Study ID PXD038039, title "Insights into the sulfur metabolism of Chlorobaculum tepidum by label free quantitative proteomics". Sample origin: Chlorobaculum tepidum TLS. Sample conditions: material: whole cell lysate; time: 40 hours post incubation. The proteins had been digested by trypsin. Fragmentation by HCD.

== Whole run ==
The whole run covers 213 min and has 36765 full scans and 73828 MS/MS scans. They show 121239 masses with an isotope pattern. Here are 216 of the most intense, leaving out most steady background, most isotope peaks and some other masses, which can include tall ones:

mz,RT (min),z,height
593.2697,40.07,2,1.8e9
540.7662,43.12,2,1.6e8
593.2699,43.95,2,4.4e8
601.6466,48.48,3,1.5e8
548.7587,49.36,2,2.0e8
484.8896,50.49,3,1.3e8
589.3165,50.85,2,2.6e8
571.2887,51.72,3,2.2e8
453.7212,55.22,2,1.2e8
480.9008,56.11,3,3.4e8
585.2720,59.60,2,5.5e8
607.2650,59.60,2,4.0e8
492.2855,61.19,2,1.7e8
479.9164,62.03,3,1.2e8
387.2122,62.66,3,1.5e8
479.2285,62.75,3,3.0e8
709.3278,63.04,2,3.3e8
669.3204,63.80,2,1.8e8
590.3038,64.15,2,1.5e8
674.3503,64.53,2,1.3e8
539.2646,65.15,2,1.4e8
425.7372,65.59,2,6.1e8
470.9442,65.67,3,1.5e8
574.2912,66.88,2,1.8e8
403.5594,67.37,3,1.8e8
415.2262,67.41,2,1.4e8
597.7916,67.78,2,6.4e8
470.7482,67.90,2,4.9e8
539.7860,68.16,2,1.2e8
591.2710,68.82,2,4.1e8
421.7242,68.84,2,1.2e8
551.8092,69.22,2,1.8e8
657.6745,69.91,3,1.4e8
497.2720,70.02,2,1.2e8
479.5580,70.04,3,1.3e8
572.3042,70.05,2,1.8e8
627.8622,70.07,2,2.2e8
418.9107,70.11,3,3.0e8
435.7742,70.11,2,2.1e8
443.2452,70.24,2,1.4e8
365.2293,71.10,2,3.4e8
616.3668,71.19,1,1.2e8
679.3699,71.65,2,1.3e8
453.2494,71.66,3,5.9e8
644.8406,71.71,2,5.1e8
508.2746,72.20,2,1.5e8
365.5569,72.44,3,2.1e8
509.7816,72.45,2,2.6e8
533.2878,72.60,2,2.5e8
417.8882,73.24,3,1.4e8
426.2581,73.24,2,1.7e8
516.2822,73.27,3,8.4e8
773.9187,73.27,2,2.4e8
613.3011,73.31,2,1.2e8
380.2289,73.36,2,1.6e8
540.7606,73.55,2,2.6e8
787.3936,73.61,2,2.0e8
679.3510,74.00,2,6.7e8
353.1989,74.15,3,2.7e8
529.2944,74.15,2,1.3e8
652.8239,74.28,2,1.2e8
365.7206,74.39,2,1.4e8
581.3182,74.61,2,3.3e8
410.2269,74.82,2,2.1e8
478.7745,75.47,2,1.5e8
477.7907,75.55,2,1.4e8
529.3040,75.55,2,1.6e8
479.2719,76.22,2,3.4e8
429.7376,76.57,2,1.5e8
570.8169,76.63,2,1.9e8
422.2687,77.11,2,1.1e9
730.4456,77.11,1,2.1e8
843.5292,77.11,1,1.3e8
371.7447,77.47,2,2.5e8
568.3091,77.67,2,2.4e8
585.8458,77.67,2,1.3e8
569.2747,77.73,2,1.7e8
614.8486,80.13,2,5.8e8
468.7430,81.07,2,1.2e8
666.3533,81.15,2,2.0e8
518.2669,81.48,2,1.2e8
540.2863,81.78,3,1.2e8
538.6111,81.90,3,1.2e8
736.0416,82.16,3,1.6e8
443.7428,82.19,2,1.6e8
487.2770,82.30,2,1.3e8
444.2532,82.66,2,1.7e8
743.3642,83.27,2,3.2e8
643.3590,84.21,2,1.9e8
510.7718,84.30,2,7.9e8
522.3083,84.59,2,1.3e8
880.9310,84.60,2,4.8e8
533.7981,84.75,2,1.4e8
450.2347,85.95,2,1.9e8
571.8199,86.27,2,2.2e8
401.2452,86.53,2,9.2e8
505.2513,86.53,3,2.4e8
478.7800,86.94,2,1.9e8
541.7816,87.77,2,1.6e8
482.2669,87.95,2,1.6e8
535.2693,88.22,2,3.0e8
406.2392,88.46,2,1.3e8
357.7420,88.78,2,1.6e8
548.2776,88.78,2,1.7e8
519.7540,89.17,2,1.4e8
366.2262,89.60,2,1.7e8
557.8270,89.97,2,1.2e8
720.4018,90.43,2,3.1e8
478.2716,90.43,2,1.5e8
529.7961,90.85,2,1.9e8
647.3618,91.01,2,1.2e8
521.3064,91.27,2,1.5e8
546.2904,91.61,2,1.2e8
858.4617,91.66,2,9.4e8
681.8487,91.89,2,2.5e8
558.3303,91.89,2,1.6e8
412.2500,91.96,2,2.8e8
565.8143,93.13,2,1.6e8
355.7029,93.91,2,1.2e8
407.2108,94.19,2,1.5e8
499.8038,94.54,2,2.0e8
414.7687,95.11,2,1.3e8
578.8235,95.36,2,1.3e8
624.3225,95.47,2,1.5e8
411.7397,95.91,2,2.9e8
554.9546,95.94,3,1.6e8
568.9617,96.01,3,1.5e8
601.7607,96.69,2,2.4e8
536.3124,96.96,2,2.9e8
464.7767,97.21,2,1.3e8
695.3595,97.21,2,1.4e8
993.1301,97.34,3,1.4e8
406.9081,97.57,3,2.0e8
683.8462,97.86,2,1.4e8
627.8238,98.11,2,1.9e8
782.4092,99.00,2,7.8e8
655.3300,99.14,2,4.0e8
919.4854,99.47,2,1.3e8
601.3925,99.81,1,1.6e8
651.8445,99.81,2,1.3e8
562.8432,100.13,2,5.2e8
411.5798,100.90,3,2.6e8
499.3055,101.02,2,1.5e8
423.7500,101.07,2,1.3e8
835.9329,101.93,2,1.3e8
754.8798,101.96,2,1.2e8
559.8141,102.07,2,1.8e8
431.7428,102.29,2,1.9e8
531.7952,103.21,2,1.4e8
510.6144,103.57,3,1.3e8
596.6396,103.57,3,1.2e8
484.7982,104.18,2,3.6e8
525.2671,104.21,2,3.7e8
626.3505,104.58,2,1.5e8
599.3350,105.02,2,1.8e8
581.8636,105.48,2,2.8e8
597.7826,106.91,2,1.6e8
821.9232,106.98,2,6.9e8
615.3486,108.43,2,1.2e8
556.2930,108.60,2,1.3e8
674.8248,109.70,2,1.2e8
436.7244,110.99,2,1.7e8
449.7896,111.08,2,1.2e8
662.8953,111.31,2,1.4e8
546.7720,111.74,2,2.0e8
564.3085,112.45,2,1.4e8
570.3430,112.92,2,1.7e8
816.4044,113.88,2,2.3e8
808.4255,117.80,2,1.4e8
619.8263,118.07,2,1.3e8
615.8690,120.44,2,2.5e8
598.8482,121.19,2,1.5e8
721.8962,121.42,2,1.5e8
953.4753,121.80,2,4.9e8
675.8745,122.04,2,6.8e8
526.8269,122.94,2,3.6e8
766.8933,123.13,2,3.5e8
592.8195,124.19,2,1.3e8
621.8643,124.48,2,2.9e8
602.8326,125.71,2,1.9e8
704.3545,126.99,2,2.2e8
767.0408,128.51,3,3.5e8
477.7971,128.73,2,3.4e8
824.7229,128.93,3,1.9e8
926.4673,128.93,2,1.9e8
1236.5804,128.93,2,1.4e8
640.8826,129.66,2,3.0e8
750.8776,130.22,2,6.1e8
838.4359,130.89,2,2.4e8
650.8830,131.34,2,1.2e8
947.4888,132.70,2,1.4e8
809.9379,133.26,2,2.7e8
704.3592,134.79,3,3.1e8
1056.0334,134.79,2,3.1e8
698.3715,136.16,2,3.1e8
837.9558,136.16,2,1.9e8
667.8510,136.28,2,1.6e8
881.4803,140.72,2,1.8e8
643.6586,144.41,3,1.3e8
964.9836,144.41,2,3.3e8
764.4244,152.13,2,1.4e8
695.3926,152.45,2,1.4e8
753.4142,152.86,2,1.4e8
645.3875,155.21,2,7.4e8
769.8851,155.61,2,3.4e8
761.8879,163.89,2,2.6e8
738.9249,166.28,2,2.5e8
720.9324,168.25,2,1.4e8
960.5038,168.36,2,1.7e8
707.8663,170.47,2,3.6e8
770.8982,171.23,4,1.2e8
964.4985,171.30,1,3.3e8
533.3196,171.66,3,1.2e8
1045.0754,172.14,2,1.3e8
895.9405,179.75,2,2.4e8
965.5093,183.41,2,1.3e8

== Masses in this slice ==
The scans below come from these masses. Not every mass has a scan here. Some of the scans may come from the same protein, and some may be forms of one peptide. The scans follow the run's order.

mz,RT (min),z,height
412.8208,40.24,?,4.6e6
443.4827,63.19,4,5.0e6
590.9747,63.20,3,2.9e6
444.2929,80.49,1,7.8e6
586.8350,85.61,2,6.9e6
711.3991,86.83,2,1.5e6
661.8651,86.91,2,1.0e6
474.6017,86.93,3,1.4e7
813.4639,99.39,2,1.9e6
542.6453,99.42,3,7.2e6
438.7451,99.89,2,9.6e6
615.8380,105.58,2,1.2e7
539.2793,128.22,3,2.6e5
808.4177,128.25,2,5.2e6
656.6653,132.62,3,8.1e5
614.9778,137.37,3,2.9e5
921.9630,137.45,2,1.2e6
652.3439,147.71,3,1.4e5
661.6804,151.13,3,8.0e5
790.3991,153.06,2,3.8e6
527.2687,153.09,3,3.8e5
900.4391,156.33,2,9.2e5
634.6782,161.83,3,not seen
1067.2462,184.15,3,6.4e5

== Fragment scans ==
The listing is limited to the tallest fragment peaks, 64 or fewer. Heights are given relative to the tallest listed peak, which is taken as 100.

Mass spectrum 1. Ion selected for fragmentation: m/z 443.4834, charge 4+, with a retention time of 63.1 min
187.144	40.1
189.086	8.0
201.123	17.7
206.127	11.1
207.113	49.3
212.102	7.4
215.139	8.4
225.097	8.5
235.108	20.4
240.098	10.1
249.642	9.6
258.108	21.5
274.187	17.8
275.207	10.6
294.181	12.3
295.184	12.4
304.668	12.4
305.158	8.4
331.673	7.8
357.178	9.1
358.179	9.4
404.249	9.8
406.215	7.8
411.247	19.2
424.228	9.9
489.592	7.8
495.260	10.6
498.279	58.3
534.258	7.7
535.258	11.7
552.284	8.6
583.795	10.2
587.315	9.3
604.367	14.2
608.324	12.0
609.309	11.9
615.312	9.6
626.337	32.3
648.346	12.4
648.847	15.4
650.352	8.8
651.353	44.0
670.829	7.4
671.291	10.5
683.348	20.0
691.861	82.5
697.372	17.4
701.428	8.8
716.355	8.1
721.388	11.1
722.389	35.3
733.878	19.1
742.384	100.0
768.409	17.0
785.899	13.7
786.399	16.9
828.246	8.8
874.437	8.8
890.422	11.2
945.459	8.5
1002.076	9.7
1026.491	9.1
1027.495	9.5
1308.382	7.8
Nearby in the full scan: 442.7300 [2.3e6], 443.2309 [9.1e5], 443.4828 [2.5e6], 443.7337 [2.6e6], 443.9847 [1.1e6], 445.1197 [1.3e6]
Top hit: ISSTSIREEAAQSHVR - very strong
From: Magnesium-transporting ATPase, P-type 1 (mgt, Q8KEQ5)
Explained peaks: y_2 +VR = 274.187; y_3 +H = 411.247; y_3 2+ = 206.127; y_4 +S = 498.279; y_4 2+ = 249.642; y_5 +Q = 626.337; y_6 +A = 697.372; y_7 +A = 768.409; y_9 +EE = 1026.491; y_11 2+ +IR = 648.346; y_12 2+ +S = 691.861; y_13 2+ +T = 742.384; y_13 3+ = 495.260; y_14 2+ +S = 785.899; b_2 +IS = 201.123; y_5-H2O = 608.324; y_5-NH3 = 609.309; y_5-H2O 2+ = 304.668; y_5-NH3 2+ = 305.158; y_12-NH3 2+ = 683.348; y_13-NH3 2+ = 733.878; internal-ST = 189.086; internal-SH = 225.097; y_11 2+ isotope = 648.847; y_14 2+ isotope = 786.399; y_9 isotope = 1027.495

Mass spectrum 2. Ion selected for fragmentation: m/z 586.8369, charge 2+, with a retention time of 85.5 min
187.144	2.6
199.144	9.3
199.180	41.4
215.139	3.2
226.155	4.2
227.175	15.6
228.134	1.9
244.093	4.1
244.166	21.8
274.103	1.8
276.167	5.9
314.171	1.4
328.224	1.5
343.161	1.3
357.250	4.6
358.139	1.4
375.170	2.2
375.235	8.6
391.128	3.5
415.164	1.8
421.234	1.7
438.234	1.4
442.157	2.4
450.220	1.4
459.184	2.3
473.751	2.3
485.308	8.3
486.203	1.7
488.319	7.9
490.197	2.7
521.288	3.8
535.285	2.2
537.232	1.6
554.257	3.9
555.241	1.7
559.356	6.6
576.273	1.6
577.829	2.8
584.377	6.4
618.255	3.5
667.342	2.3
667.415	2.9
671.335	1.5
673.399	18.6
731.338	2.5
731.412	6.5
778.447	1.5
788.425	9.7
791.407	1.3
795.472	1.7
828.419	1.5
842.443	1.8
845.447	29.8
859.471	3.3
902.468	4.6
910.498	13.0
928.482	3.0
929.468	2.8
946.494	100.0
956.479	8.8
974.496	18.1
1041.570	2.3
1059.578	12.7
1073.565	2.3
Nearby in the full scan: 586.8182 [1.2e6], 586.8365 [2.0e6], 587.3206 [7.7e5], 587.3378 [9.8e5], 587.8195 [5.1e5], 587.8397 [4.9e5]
Top hit: ILTGDNALVTR - very strong
From: Magnesium-transporting ATPase, P-type 1 (mgt, Q8KEQ5)
Explained peaks: y_2 +TR = 276.167; y_3 +V = 375.235; y_4 +L = 488.319; y_5 +A = 559.356; y_6 +N = 673.399; y_7 +D = 788.425; y_8 +G = 845.447; y_9 +T = 946.494; y_9 2+ = 473.751; y_10 +L = 1059.578; b_2 +IL = 227.175; b_3 +T = 328.224; y_8-NH3 = 828.419; y_9-H2O = 928.482; y_9-NH3 = 929.468; y_10-H2O = 1041.570; y_10-H2O 2+ = 521.288; b_7-H2O = 667.342; a_2 = 199.180; p-H2O 2+ = 577.829; internal-LT-CO = 187.144; internal-LT = 215.139; internal-TGD = 274.103; internal-GDNA = 358.139
Likely co-fragmented peptide: VVDQM(+15.99)VGALPK/2 at m/z 586.82, with b_2 = 199.144; y_2 = 244.166; b_3 = 314.171; y_3 = 357.250; y_5 = 485.308; y_6 = 584.377; y_7 = 731.412; y_8 = 859.471; y_9 = 974.496; y_10 = 1073.565

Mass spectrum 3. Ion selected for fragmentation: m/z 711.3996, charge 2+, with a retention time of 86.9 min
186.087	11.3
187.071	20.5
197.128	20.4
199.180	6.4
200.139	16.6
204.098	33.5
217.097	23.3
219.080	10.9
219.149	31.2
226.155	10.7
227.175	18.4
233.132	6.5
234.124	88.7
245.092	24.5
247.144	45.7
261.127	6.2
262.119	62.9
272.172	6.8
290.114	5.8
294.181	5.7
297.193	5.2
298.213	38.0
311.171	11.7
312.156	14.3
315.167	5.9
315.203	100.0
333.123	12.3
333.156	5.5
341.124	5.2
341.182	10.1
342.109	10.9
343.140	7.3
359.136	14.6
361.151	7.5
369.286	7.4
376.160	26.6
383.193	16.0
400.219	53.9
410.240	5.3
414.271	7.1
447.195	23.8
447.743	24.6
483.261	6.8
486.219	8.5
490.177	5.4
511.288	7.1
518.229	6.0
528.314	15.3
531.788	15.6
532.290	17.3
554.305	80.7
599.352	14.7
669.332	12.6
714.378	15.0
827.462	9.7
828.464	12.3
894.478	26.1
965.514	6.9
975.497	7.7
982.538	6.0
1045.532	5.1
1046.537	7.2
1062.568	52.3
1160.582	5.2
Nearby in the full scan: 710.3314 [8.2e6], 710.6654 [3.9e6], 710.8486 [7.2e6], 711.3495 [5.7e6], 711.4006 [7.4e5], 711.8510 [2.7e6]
Top hit: VFIPAPKDPANPR - very strong
From: Quinolinate synthase (nadA, Q8KEW2)
Explained peaks: y_2 +PR = 272.172; y_5 +PAN = 554.305; y_6 +D = 669.332; y_8 +PK = 894.478; y_8 2+ = 447.743; y_9 +A = 965.514; y_9 2+ = 483.261; y_10 +P = 1062.568; y_10 2+ = 531.788; b_2 +VF = 247.144; b_5 +IPA = 528.314; y_10-NH3 = 1045.532; a_2 = 219.149; internal-APK = 297.193; internal-PKD = 341.182; y_10 2+ isotope = 532.290
Likely co-fragmented peptide: NFNAM(+15.99)LDAKPVNA/2 at m/z 710.85, with y_2 = 204.098; b_2 = 262.119; b_3 = 376.160; y_4 = 400.219; b_4 = 447.195; y_6 = 599.352; y_7 = 714.378; y_8 = 827.462

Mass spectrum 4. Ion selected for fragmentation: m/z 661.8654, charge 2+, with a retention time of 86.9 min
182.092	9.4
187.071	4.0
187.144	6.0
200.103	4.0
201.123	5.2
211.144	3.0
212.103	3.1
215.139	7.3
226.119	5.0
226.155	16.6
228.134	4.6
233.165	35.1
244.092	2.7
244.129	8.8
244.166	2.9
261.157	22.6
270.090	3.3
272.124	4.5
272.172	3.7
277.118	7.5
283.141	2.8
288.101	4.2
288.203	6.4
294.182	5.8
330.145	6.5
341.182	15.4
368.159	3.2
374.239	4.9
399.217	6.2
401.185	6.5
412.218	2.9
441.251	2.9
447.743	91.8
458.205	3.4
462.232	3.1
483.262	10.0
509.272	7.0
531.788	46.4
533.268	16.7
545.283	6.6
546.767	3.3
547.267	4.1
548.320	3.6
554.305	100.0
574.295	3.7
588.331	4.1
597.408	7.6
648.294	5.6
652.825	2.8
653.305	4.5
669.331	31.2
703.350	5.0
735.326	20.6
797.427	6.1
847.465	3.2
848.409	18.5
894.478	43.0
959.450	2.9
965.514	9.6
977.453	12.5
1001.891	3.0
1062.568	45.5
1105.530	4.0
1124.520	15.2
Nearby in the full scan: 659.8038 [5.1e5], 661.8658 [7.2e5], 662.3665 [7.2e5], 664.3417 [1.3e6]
Against scan 3, this peptide measures about 99.07 Da lighter. Shared peaks include that scan's y_5, y_6, y_8, y_8 2+, y_9, y_9 2+, y_10 and y_10 2+.
Top hit: FIPAPKDPANPR - very strong
From: Quinolinate synthase (nadA, Q8KEW2)
Explained peaks: y_2 +PR = 272.172; y_5 +PAN = 554.305; y_6 +D = 669.331; y_7 +K = 797.427; y_7 2+ = 399.217; y_8 +P = 894.478; y_8 2+ = 447.743; y_9 +A = 965.514; y_9 2+ = 483.262; y_10 +P = 1062.568; y_10 2+ = 531.788; y_11 2+ +I = 588.331; b_2 +FI = 261.157; a_2 = 233.165; internal-IP = 211.144; internal-NP = 212.103; internal-PK = 226.155; internal-KD = 244.129; internal-PAN = 283.141; internal-PKD = 341.182; internal-APKD = 412.218; internal-PAPKD = 509.272

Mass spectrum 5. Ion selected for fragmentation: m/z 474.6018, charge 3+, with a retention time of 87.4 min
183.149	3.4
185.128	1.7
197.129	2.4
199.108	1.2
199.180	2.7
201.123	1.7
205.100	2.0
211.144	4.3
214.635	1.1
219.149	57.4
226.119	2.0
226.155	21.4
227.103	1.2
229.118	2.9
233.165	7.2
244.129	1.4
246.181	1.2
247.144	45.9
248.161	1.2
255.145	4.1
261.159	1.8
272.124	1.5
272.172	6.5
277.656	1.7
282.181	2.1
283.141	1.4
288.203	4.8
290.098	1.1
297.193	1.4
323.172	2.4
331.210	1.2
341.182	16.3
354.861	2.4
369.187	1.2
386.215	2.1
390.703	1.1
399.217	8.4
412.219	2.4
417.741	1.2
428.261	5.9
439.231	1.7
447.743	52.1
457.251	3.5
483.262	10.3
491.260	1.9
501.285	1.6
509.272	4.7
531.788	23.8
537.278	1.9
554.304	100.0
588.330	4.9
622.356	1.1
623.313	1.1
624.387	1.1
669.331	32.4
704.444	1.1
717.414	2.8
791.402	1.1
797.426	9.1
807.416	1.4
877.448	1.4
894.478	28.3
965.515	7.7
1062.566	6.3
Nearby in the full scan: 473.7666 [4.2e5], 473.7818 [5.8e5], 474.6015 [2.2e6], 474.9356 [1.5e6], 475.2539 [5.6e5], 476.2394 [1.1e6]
Same neutral mass as scan 3, in a different charge state. Recurring here: that scan's y_5, y_6, y_8, y_8 2+, y_9, y_9 2+, y_10 and y_10 2+.
Top hit: VFIPAPKDPANPR - very strong
From: Quinolinate synthase (nadA, Q8KEW2)
Explained peaks: y_2 +PR = 272.172; y_3 +N = 386.215; y_4 +A = 457.251; y_5 +P = 554.304; y_5 2+ = 277.656; y_6 +D = 669.331; y_7 +K = 797.426; y_7 2+ = 399.217; y_8 +P = 894.478; y_8 2+ = 447.743; y_9 +A = 965.515; y_9 2+ = 483.262; y_10 +P = 1062.566; y_10 2+ = 531.788; y_10 3+ = 354.861; y_11 2+ +I = 588.330; b_2 +VF = 247.144; y_2-NH3 = 255.145; y_3-NH3 = 369.187; y_5-NH3 = 537.278; y_7-NH3 2+ = 390.703; y_8-NH3 = 877.448; y_8-NH3 2+ = 439.231; a_2 = 219.149; internal-IP-CO = 183.149; internal-IP = 211.144; internal-PK = 226.155; internal-FI-CO = 233.165; internal-KD = 244.129; internal-FI = 261.159; internal-IPA = 282.181; internal-PAN = 283.141; internal-APK = 297.193; internal-PKD = 341.182; internal-APKD = 412.219; internal-PAPKD = 509.272; internal-PKDPAN = 623.313

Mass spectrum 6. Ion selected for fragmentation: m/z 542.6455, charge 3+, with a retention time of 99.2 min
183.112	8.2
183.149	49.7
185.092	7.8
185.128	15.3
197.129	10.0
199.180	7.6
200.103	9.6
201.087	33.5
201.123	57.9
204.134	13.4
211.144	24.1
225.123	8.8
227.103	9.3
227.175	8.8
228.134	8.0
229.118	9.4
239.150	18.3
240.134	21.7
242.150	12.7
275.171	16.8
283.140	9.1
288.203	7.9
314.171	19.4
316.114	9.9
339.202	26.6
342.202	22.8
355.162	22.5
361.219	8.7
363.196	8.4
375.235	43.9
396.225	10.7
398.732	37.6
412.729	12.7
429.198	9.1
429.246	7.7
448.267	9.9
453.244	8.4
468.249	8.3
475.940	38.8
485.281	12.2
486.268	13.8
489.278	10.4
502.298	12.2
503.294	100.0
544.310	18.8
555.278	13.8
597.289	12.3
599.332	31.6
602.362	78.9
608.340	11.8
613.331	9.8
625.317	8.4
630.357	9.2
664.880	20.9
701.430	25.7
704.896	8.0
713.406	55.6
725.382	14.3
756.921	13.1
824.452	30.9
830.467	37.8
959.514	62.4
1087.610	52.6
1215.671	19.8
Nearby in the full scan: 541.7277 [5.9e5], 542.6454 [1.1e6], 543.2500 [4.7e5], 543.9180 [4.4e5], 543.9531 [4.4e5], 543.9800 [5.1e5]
Top hit: LSPLQKEEVVQSLR - very strong
From: Magnesium-transporting ATPase, P-type 1 (mgt, Q8KEQ5)
Explained peaks: y_2 +LR = 288.203; y_3 +S = 375.235; y_4 +Q = 503.294; y_5 +V = 602.362; y_6 +V = 701.430; y_7 +E = 830.467; y_8 +E = 959.514; y_9 +K = 1087.610; y_9 2+ = 544.310; y_10 +Q = 1215.671; y_10 2+ = 608.340; y_11 2+ +L = 664.880; y_12 2+ +P = 713.406; y_12 3+ = 475.940; y_13 2+ +S = 756.921; b_2 +LS = 201.123; b_7 2+ = 398.732; y_4-H2O = 485.281; y_4-NH3 = 486.268; y_10-H2O 2+ = 599.332; y_12-NH3 2+ = 704.896; b_2-H2O = 183.112; internal-PL-CO = 183.149; internal-SP = 185.092; internal-PL = 211.144; internal-VQ = 228.134; internal-EV = 229.118; internal-LQ = 242.150; internal-PLQ = 339.202; internal-PLQKEE = 725.382
Likely co-fragmented peptide: ISPEQLEEAQNIAGK/3 at m/z 542.95, with y_2 = 204.134; y_3 = 275.171; y_5 = 502.298; b_5 = 555.278; y_6 = 630.357

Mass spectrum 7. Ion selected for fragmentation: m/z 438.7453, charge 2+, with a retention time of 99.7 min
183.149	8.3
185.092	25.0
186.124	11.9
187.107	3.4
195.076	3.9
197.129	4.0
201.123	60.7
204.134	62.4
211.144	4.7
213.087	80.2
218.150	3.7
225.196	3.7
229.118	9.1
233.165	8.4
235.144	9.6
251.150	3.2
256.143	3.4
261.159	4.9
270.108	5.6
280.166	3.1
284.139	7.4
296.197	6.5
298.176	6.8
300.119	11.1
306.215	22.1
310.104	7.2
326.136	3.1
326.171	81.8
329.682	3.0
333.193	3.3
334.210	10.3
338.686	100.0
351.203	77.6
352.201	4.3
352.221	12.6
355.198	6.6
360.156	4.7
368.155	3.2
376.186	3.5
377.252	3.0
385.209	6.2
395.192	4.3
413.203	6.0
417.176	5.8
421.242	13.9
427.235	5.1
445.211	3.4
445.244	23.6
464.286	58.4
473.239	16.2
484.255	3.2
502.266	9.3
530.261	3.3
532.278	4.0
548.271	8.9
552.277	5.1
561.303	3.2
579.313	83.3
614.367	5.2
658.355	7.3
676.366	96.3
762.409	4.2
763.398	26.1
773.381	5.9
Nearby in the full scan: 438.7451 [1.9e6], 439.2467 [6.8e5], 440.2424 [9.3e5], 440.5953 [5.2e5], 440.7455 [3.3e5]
Top hit: LSPDLFGK - very strong
From: Magnesium-transporting ATPase, P-type 1 (mgt, Q8KEQ5)
Explained peaks: y_2 +GK = 204.134; y_3 +F = 351.203; y_4 +L = 464.286; y_5 +D = 579.313; y_6 +P = 676.366; y_6 2+ = 338.686; y_7 +S = 763.398; b_2 +LS = 201.123; b_3 +P = 298.176; b_4 +D = 413.203; y_2-H2O = 186.124; y_2-NH3 = 187.107; y_3-H2O = 333.193; y_5-H2O = 561.303; y_6-H2O = 658.355; y_6-H2O 2+ = 329.682; b_3-H2O = 280.166; b_4-H2O = 395.192; a_4 = 385.209; internal-SP = 185.092; internal-PD = 213.087; internal-DL = 229.118; internal-LF-CO = 233.165; internal-LF = 261.159; internal-SPD = 300.119; internal-PDL = 326.171; internal-DLF = 376.186; internal-PDLF = 473.239; internal-PDLFG = 530.261

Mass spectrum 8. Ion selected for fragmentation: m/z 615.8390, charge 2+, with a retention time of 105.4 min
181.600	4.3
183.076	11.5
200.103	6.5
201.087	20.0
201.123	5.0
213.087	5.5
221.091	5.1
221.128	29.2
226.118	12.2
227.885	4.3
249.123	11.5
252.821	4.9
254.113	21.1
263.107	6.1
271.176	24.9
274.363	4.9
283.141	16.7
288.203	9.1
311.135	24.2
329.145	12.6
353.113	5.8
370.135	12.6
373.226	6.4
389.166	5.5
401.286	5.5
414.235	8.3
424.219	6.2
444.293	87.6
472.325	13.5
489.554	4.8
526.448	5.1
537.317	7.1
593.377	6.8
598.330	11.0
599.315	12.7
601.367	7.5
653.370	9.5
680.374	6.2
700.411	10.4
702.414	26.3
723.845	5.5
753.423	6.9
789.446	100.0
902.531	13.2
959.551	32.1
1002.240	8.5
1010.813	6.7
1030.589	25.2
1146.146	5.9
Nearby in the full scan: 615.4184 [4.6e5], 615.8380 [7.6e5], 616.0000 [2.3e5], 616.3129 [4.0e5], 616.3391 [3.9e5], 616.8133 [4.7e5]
Top hit: EAAGLSTEALLR - very strong
From: Quinolinate synthase (nadA, Q8KEW2)
Explained peaks: y_2 +LR = 288.203; y_3 +L = 401.286; y_4 +A = 472.325; y_5 +E = 601.367; y_6 +T = 702.414; y_7 +S = 789.446; y_8 +L = 902.531; y_9 +G = 959.551; y_10 +A = 1030.589; b_2 +EA = 201.087; b_4 +AG = 329.145; y_2-NH3 = 271.176; b_2-H2O = 183.076; b_3-H2O = 254.113; b_4-H2O = 311.135; b_5-H2O = 424.219; internal-AAG = 200.103; internal-LS = 201.123; internal-STEA = 389.166

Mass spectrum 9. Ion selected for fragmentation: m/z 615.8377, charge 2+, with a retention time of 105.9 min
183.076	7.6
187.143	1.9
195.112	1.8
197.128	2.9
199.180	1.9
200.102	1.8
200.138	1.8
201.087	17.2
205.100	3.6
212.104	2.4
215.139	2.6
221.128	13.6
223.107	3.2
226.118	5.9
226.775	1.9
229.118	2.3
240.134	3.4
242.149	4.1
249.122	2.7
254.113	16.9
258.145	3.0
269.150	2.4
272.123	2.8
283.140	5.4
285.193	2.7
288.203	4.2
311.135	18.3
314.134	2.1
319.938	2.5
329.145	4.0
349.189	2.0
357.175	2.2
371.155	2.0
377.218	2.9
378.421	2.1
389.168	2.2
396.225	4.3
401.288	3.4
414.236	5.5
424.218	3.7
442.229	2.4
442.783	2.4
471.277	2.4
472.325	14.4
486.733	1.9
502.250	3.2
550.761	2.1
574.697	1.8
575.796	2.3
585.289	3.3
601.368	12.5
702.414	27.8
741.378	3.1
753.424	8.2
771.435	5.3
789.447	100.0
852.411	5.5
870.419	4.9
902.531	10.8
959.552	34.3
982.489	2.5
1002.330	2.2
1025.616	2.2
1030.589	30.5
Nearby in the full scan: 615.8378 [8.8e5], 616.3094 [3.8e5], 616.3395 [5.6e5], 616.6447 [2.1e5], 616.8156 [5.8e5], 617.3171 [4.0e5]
The same precursor as scan 8. Shared peaks include that scan's y_3, y_4, y_5, y_6, y_7, y_8, y_9 and y_10.
Top hit: EAAGLSTEALLR - very strong
From: Quinolinate synthase (nadA, Q8KEW2)
Explained peaks: y_2 +LR = 288.203; y_3 +L = 401.288; y_4 +A = 472.325; y_5 +E = 601.368; y_6 +T = 702.414; y_7 +S = 789.447; y_8 +L = 902.531; y_9 +G = 959.552; y_10 +A = 1030.589; b_2 +EA = 201.087; b_3 +A = 272.123; b_4 +G = 329.145; b_5 +L = 442.229; y_7-H2O = 771.435; y_9-H2O 2+ = 471.277; b_2-H2O = 183.076; b_3-H2O = 254.113; b_4-H2O = 311.135; b_5-H2O = 424.218; a_5 = 414.236; internal-AAG = 200.102; internal-GLS-H2O = 240.134; internal-AGL = 242.149; internal-GLS = 258.145; internal-STEA = 389.168

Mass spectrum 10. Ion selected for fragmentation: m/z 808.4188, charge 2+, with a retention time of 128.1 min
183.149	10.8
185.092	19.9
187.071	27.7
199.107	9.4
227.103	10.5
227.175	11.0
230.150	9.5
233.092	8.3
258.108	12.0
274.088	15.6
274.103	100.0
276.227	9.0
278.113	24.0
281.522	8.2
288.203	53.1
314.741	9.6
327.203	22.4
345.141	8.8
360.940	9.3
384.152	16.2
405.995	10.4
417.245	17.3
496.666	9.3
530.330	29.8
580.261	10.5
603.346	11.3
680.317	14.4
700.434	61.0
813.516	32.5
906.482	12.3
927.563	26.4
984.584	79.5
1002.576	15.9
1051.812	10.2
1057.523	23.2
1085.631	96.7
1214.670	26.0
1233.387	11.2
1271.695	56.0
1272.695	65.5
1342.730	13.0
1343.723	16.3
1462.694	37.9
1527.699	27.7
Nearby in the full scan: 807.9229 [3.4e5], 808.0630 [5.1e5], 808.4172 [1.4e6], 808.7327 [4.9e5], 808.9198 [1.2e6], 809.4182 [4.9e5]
Top hit: SADAGETGNLGILELR - very strong
From: Magnesium-transporting ATPase, P-type 1 (mgt, Q8KEQ5)
Explained peaks: y_2 +LR = 288.203; y_3 +E = 417.245; y_4 +L = 530.330; y_6 +GI = 700.434; y_7 +L = 813.516; y_8 +N = 927.563; y_9 +G = 984.584; y_10 +T = 1085.631; y_11 +E = 1214.670; y_12 +G = 1271.695; y_13 +A = 1342.730; b_3 +SAD = 274.103; b_4 +A = 345.141; b_5-H2O = 384.152; internal-AD = 187.071; internal-IL = 227.175; internal-ADA = 258.108; y_12 isotope = 1272.695; y_13 isotope = 1343.723

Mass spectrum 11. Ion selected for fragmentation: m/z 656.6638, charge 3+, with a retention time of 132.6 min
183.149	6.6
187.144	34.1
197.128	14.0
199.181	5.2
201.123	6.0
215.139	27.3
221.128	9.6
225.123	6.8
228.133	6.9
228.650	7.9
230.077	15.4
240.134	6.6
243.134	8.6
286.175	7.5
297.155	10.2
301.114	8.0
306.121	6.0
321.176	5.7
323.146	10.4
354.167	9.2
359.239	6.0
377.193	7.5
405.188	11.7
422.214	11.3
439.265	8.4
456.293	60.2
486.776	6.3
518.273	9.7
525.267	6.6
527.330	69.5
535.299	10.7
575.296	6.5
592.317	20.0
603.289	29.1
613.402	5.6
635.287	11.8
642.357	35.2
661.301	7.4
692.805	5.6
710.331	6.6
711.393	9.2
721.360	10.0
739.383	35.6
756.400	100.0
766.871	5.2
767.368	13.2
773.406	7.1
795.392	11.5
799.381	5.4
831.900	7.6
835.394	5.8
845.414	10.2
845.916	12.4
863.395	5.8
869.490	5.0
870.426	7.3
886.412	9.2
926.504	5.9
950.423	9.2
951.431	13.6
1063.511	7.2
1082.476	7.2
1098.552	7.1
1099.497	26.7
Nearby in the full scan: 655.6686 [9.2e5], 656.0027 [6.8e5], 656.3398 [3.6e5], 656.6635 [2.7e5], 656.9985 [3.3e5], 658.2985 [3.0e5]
Top hit: QGHVIGFMGDGINDAPALR - very strong
From: Magnesium-transporting ATPase, P-type 1 (mgt, Q8KEQ5)
Explained peaks: y_3 +ALR = 359.239; y_4 +P = 456.293; y_4 2+ = 228.650; y_5 +A = 527.330; y_6 +D = 642.357; y_7 +N = 756.400; y_8 +I = 869.490; y_9 +G = 926.504; y_11 +GD = 1098.552; b_3 +QGH = 323.146; b_4 +V = 422.214; b_5 +I = 535.299; b_6 +G = 592.317; b_7 +F = 739.383; b_8 +M = 870.426; b_11 +GDG = 1099.497; y_4-NH3 = 439.265; b_3-NH3 = 306.121; b_4-NH3 = 405.188; b_5-NH3 = 518.273; b_6-NH3 = 575.296; b_11-NH3 = 1082.476; a_7 = 711.393; internal-IN = 228.133; internal-ND = 230.077; internal-APA = 240.134; internal-NDA = 301.114

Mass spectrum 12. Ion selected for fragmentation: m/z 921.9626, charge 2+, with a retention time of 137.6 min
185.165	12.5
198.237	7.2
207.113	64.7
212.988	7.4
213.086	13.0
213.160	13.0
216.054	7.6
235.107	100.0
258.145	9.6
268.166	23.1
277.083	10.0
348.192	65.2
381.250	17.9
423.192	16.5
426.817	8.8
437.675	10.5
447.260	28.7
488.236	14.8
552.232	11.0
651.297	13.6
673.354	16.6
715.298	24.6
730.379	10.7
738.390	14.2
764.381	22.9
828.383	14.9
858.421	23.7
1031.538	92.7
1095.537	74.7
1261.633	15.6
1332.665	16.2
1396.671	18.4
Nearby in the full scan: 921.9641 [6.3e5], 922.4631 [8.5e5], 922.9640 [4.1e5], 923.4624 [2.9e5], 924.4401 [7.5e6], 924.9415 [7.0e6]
Top hit: SFIVATEPGILYEM(+15.99)EK - very strong
From: Quinolinate synthase (nadA, Q8KEW2)
Explained peaks: y_3 +M(+15.99)EK = 423.192; y_4 +E = 552.232; y_5 +Y = 715.298; y_6 +L = 828.383; y_9 +PGI = 1095.537; y_12 +ATE = 1396.671; b_2 +SF = 235.107; b_3 +I = 348.192; b_4 +V = 447.260; y_2-H2O = 258.145; y_4-CH4SO = 488.236; y_5-CH4SO = 651.297; y_6-CH4SO = 764.381; y_9-CH4SO = 1031.538; y_11-CH4SO = 1261.633; y_12-CH4SO = 1332.665; b_7-H2O = 730.379; a_2 = 207.113; internal-IV-CO = 185.165; internal-IV = 213.160; internal-PGI = 268.166; internal-EM(+15.99) = 277.083; internal-PGIL = 381.250; internal-PGILYE = 673.354

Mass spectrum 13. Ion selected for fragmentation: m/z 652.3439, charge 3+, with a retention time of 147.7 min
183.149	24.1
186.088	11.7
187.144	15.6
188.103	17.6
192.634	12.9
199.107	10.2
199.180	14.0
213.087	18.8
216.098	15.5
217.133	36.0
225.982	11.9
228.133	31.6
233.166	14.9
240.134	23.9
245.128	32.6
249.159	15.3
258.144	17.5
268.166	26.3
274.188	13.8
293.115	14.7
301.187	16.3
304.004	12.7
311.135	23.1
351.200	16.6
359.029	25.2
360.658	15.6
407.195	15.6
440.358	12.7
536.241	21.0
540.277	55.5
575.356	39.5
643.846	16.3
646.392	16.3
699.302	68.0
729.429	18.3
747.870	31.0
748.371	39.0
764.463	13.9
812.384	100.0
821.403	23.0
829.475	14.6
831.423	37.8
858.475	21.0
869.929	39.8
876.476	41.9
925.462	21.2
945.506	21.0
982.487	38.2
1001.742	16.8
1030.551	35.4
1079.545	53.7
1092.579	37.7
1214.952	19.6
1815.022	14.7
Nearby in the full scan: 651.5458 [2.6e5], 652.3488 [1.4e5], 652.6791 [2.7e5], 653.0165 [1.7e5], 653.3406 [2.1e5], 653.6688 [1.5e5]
Top hit: KSFIVATEPGILYEMEK - very strong
From: Quinolinate synthase (nadA, Q8KEW2)
Explained peaks: y_3 +MEK = 407.195; y_4 +E = 536.241; y_5 +Y = 699.302; y_6 +L = 812.384; y_7 +I = 925.462; y_8 +G = 982.487; y_9 +P = 1079.545; y_9 2+ = 540.277; b_5 = 575.356; b_6 +A = 646.392; b_8 +TE = 876.476; b_10 +PG = 1030.551; y_2-H2O = 258.144; b_2-NH3 = 199.107; b_7-H2O = 729.429; b_8-H2O = 858.475; b_15-H2O 2+ = 831.423; internal-PGI = 268.166; internal-YE = 293.115

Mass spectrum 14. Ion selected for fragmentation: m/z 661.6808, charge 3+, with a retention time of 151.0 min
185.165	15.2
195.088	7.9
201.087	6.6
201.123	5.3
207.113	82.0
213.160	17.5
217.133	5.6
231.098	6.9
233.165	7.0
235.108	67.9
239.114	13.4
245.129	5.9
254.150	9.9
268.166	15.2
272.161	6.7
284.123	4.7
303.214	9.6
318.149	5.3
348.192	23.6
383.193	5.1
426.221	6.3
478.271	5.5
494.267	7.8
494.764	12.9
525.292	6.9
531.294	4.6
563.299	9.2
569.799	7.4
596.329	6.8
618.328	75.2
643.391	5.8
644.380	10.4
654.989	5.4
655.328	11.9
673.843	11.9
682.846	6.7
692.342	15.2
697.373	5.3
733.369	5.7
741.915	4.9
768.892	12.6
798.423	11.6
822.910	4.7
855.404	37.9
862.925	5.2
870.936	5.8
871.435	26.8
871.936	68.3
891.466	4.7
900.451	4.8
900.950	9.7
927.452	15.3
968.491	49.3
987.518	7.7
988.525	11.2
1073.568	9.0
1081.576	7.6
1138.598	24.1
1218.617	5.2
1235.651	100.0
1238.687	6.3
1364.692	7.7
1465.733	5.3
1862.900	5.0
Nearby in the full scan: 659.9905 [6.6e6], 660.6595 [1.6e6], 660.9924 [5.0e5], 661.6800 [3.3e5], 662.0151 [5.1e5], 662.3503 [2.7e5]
Compared with scan 12, the neutral mass is about 140.11 Da heavier. Recurring here: that scan's b_2 and b_3. Shifted by that mass: that scan's y_3 to 563.299 (y_4 here), y_4 to 692.342 (y_5 here), y_5 to 855.404 (y_6 here), y_6 to 968.491 (y_7 here), y_9 to 1235.651 (y_10 here).
Top hit: SFIVATEPGILYEMEKR - very strong
From: Quinolinate synthase (nadA, Q8KEW2)
Explained peaks: y_2 +KR = 303.214; y_4 +ME = 563.299; y_5 +E = 692.342; y_6 +Y = 855.404; y_7 +L = 968.491; y_8 +I = 1081.576; y_9 +G = 1138.598; y_9 2+ = 569.799; y_10 +P = 1235.651; y_10 2+ = 618.328; y_11 +E = 1364.692; y_11 2+ = 682.846; y_12 +T = 1465.733; y_12 2+ = 733.369; y_13 2+ +A = 768.892; b_2 +SF = 235.108; b_3 +I = 348.192; y_10-NH3 = 1218.617; y_11-H2O 2+ = 673.843; a_2 = 207.113; internal-IV-CO = 185.165; internal-IV = 213.160; internal-TE = 231.098; internal-VAT-H2O = 254.150; internal-PGI = 268.166; internal-VAT = 272.161; internal-EPG = 284.123

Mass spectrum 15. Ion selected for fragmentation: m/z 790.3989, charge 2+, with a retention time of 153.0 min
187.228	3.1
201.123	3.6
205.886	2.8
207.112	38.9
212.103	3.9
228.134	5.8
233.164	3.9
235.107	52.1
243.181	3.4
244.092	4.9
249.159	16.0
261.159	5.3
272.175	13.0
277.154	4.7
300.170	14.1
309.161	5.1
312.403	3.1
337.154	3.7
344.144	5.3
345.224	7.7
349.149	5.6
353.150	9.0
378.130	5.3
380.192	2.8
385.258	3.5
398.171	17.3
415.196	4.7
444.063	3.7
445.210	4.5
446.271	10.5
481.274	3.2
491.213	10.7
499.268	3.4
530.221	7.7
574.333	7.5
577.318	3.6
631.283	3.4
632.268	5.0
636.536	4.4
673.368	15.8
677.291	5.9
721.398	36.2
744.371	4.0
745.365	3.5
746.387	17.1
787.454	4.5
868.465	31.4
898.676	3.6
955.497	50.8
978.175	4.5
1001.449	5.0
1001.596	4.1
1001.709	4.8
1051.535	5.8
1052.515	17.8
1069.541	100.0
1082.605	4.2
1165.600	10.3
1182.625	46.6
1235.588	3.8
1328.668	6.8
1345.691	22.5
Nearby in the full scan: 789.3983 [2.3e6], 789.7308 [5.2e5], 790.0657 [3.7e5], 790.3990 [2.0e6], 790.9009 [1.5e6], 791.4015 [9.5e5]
Top hit: YAYLNSFFQTGLR - very strong
From: Magnesium-transporting ATPase, P-type 1 (mgt, Q8KEQ5)
Explained peaks: y_3 +GLR = 345.224; y_4 +T = 446.271; y_5 +Q = 574.333; y_6 +F = 721.398; y_7 +F = 868.465; y_8 +S = 955.497; y_9 +N = 1069.541; y_10 +L = 1182.625; y_11 +Y = 1345.691; b_2 +YA = 235.107; b_3 +Y = 398.171; y_9-H2O = 1051.535; y_9-NH3 = 1052.515; y_10-NH3 = 1165.600; y_11-NH3 = 1328.668; a_2 = 207.112; internal-LN = 228.134; internal-YL-CO = 249.159; internal-YL = 277.154; internal-NSF = 349.149

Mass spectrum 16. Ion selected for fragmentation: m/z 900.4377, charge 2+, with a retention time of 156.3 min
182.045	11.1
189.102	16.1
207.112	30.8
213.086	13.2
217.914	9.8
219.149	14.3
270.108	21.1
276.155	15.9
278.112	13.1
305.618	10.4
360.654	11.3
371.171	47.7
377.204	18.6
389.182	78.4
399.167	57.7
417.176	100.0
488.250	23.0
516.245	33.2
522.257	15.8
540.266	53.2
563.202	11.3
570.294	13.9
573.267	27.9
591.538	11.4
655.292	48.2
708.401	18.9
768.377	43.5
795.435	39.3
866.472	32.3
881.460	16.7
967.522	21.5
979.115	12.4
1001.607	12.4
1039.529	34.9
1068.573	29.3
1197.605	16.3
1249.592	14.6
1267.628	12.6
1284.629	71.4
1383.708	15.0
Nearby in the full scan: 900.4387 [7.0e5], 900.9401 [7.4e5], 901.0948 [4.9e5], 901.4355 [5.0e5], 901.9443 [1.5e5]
Top hit: (-17.03)-QASFVGSTSALLDYTEK - very strong
From: Quinolinate synthase (nadA, Q8KEW2)
Explained peaks: y_2 +EK = 276.155; y_3 +T = 377.204; y_4 +Y = 540.266; y_5 +D = 655.292; y_6 +L = 768.377; y_7 +L = 881.460; y_9 +SA = 1039.529; y_12 +GST = 1284.629; y_13 +V = 1383.708; b_3 +(-17.03)-QAS = 270.108; b_4 +F = 417.176; b_5 +V = 516.245; b_6 +G = 573.267; y_4-H2O = 522.257; b_4-H2O = 399.167; a_4 = 389.182; a_5 = 488.250
Likely co-fragmented peptide: DM(+15.99)QEDKPPLFDTAETTASSLSVFR/3 at m/z 901.10, with y_6 = 708.401; y_7 = 795.435; y_8 = 866.472; y_9 = 967.522; y_10 = 1068.573; y_11 = 1197.605

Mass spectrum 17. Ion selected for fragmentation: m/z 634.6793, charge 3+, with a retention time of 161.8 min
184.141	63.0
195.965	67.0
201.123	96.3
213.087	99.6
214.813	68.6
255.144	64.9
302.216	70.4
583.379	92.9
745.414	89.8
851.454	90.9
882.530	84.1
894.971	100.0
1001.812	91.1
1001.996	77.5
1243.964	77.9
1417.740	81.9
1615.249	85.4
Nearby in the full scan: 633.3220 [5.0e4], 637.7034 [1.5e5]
Top hit: LSPDLFGKAVEEADVLAK - weak
From: Magnesium-transporting ATPase, P-type 1 (mgt, Q8KEQ5), if the peptide is right
Explained peaks: y_7 = 745.414; y_16 2+ = 851.454; y_17 2+ +S = 894.971; b_2 +LS = 201.123

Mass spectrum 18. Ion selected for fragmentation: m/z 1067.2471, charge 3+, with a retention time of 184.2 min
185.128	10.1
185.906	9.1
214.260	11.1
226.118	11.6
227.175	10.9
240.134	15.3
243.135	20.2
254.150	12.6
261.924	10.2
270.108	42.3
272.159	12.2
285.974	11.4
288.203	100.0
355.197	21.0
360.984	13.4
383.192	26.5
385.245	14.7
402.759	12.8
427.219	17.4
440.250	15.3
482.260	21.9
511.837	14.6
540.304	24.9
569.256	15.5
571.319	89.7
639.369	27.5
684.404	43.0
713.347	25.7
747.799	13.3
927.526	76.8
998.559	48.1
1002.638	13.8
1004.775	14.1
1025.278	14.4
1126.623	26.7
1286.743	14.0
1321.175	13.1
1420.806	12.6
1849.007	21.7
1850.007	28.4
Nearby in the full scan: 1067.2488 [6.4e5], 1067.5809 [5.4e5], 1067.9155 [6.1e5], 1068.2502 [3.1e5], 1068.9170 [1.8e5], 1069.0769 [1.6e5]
Top hit: NGLEAEVPLSELVPGDIVQLQAGSVIPADLR - strong
From: Magnesium-transporting ATPase, P-type 1 (mgt, Q8KEQ5)
Explained peaks: y_2 +LR = 288.203; y_5 +PAD = 571.319; y_6 +I = 684.404; y_9 +GSV = 927.526; y_10 +A = 998.559; y_11 +Q = 1126.623; y_18 = 1849.007; b_7 = 713.347; internal-LE = 243.135; internal-VPG = 254.150; internal-PGD = 270.108; internal-PGDI = 383.192; internal-PLSE = 427.219; internal-PGDIV = 482.260; internal-PLSEL = 540.304; internal-PLSELV = 639.369; y_18 isotope = 1850.007

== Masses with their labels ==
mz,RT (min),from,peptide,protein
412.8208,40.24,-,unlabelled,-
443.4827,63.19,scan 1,ISSTSIREEAAQSHVR,mgt
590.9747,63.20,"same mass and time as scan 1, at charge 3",ISSTSIREEAAQSHVR,mgt
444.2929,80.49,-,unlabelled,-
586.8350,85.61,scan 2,ILTGDNALVTR,mgt
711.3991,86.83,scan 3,VFIPAPKDPANPR,nadA
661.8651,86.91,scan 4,FIPAPKDPANPR,nadA
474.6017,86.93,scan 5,VFIPAPKDPANPR,nadA
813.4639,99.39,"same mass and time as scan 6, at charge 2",LSPLQKEEVVQSLR,mgt
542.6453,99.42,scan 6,LSPLQKEEVVQSLR,mgt
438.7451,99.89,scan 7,LSPDLFGK,mgt
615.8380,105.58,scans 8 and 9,EAAGLSTEALLR,nadA
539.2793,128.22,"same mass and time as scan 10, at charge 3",SADAGETGNLGILELR,mgt
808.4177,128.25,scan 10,SADAGETGNLGILELR,mgt
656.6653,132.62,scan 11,QGHVIGFMGDGINDAPALR,mgt
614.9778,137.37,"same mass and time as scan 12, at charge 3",SFIVATEPGILYEM(+15.99)EK,nadA
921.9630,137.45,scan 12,SFIVATEPGILYEM(+15.99)EK,nadA
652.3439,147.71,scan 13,KSFIVATEPGILYEMEK,nadA
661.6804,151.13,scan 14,SFIVATEPGILYEMEKR,nadA
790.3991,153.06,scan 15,YAYLNSFFQTGLR,mgt
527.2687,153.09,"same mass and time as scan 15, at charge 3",YAYLNSFFQTGLR,mgt
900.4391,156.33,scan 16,(-17.03)-QASFVGSTSALLDYTEK,nadA
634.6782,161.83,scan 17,LSPDLFGKAVEEADVLAK (uncertain),"mgt, if the peptide is right"
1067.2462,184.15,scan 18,NGLEAEVPLSELVPGDIVQLQAGSVIPADLR,mgt

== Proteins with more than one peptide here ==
- Scans 1, 2, 6, 7, 10, 11, 15 and 18: 8 peptides of Magnesium-transporting ATPase, P-type 1 (mgt, Q8KEQ5). These scans cover residues 9-24, 151-181, 205-220, 384-396, 544-554, 576-583, 594-607 and 609-627 of its 886 residues. Scan 17 may belong here too.
- Scans 3, 4, 5, 8, 9, 12, 13, 14 and 16: 7 peptides of Quinolinate synthase (nadA, Q8KEW2). These scans cover residues 10-21, 221-237, 241-258 and 263-275 of its 322 residues.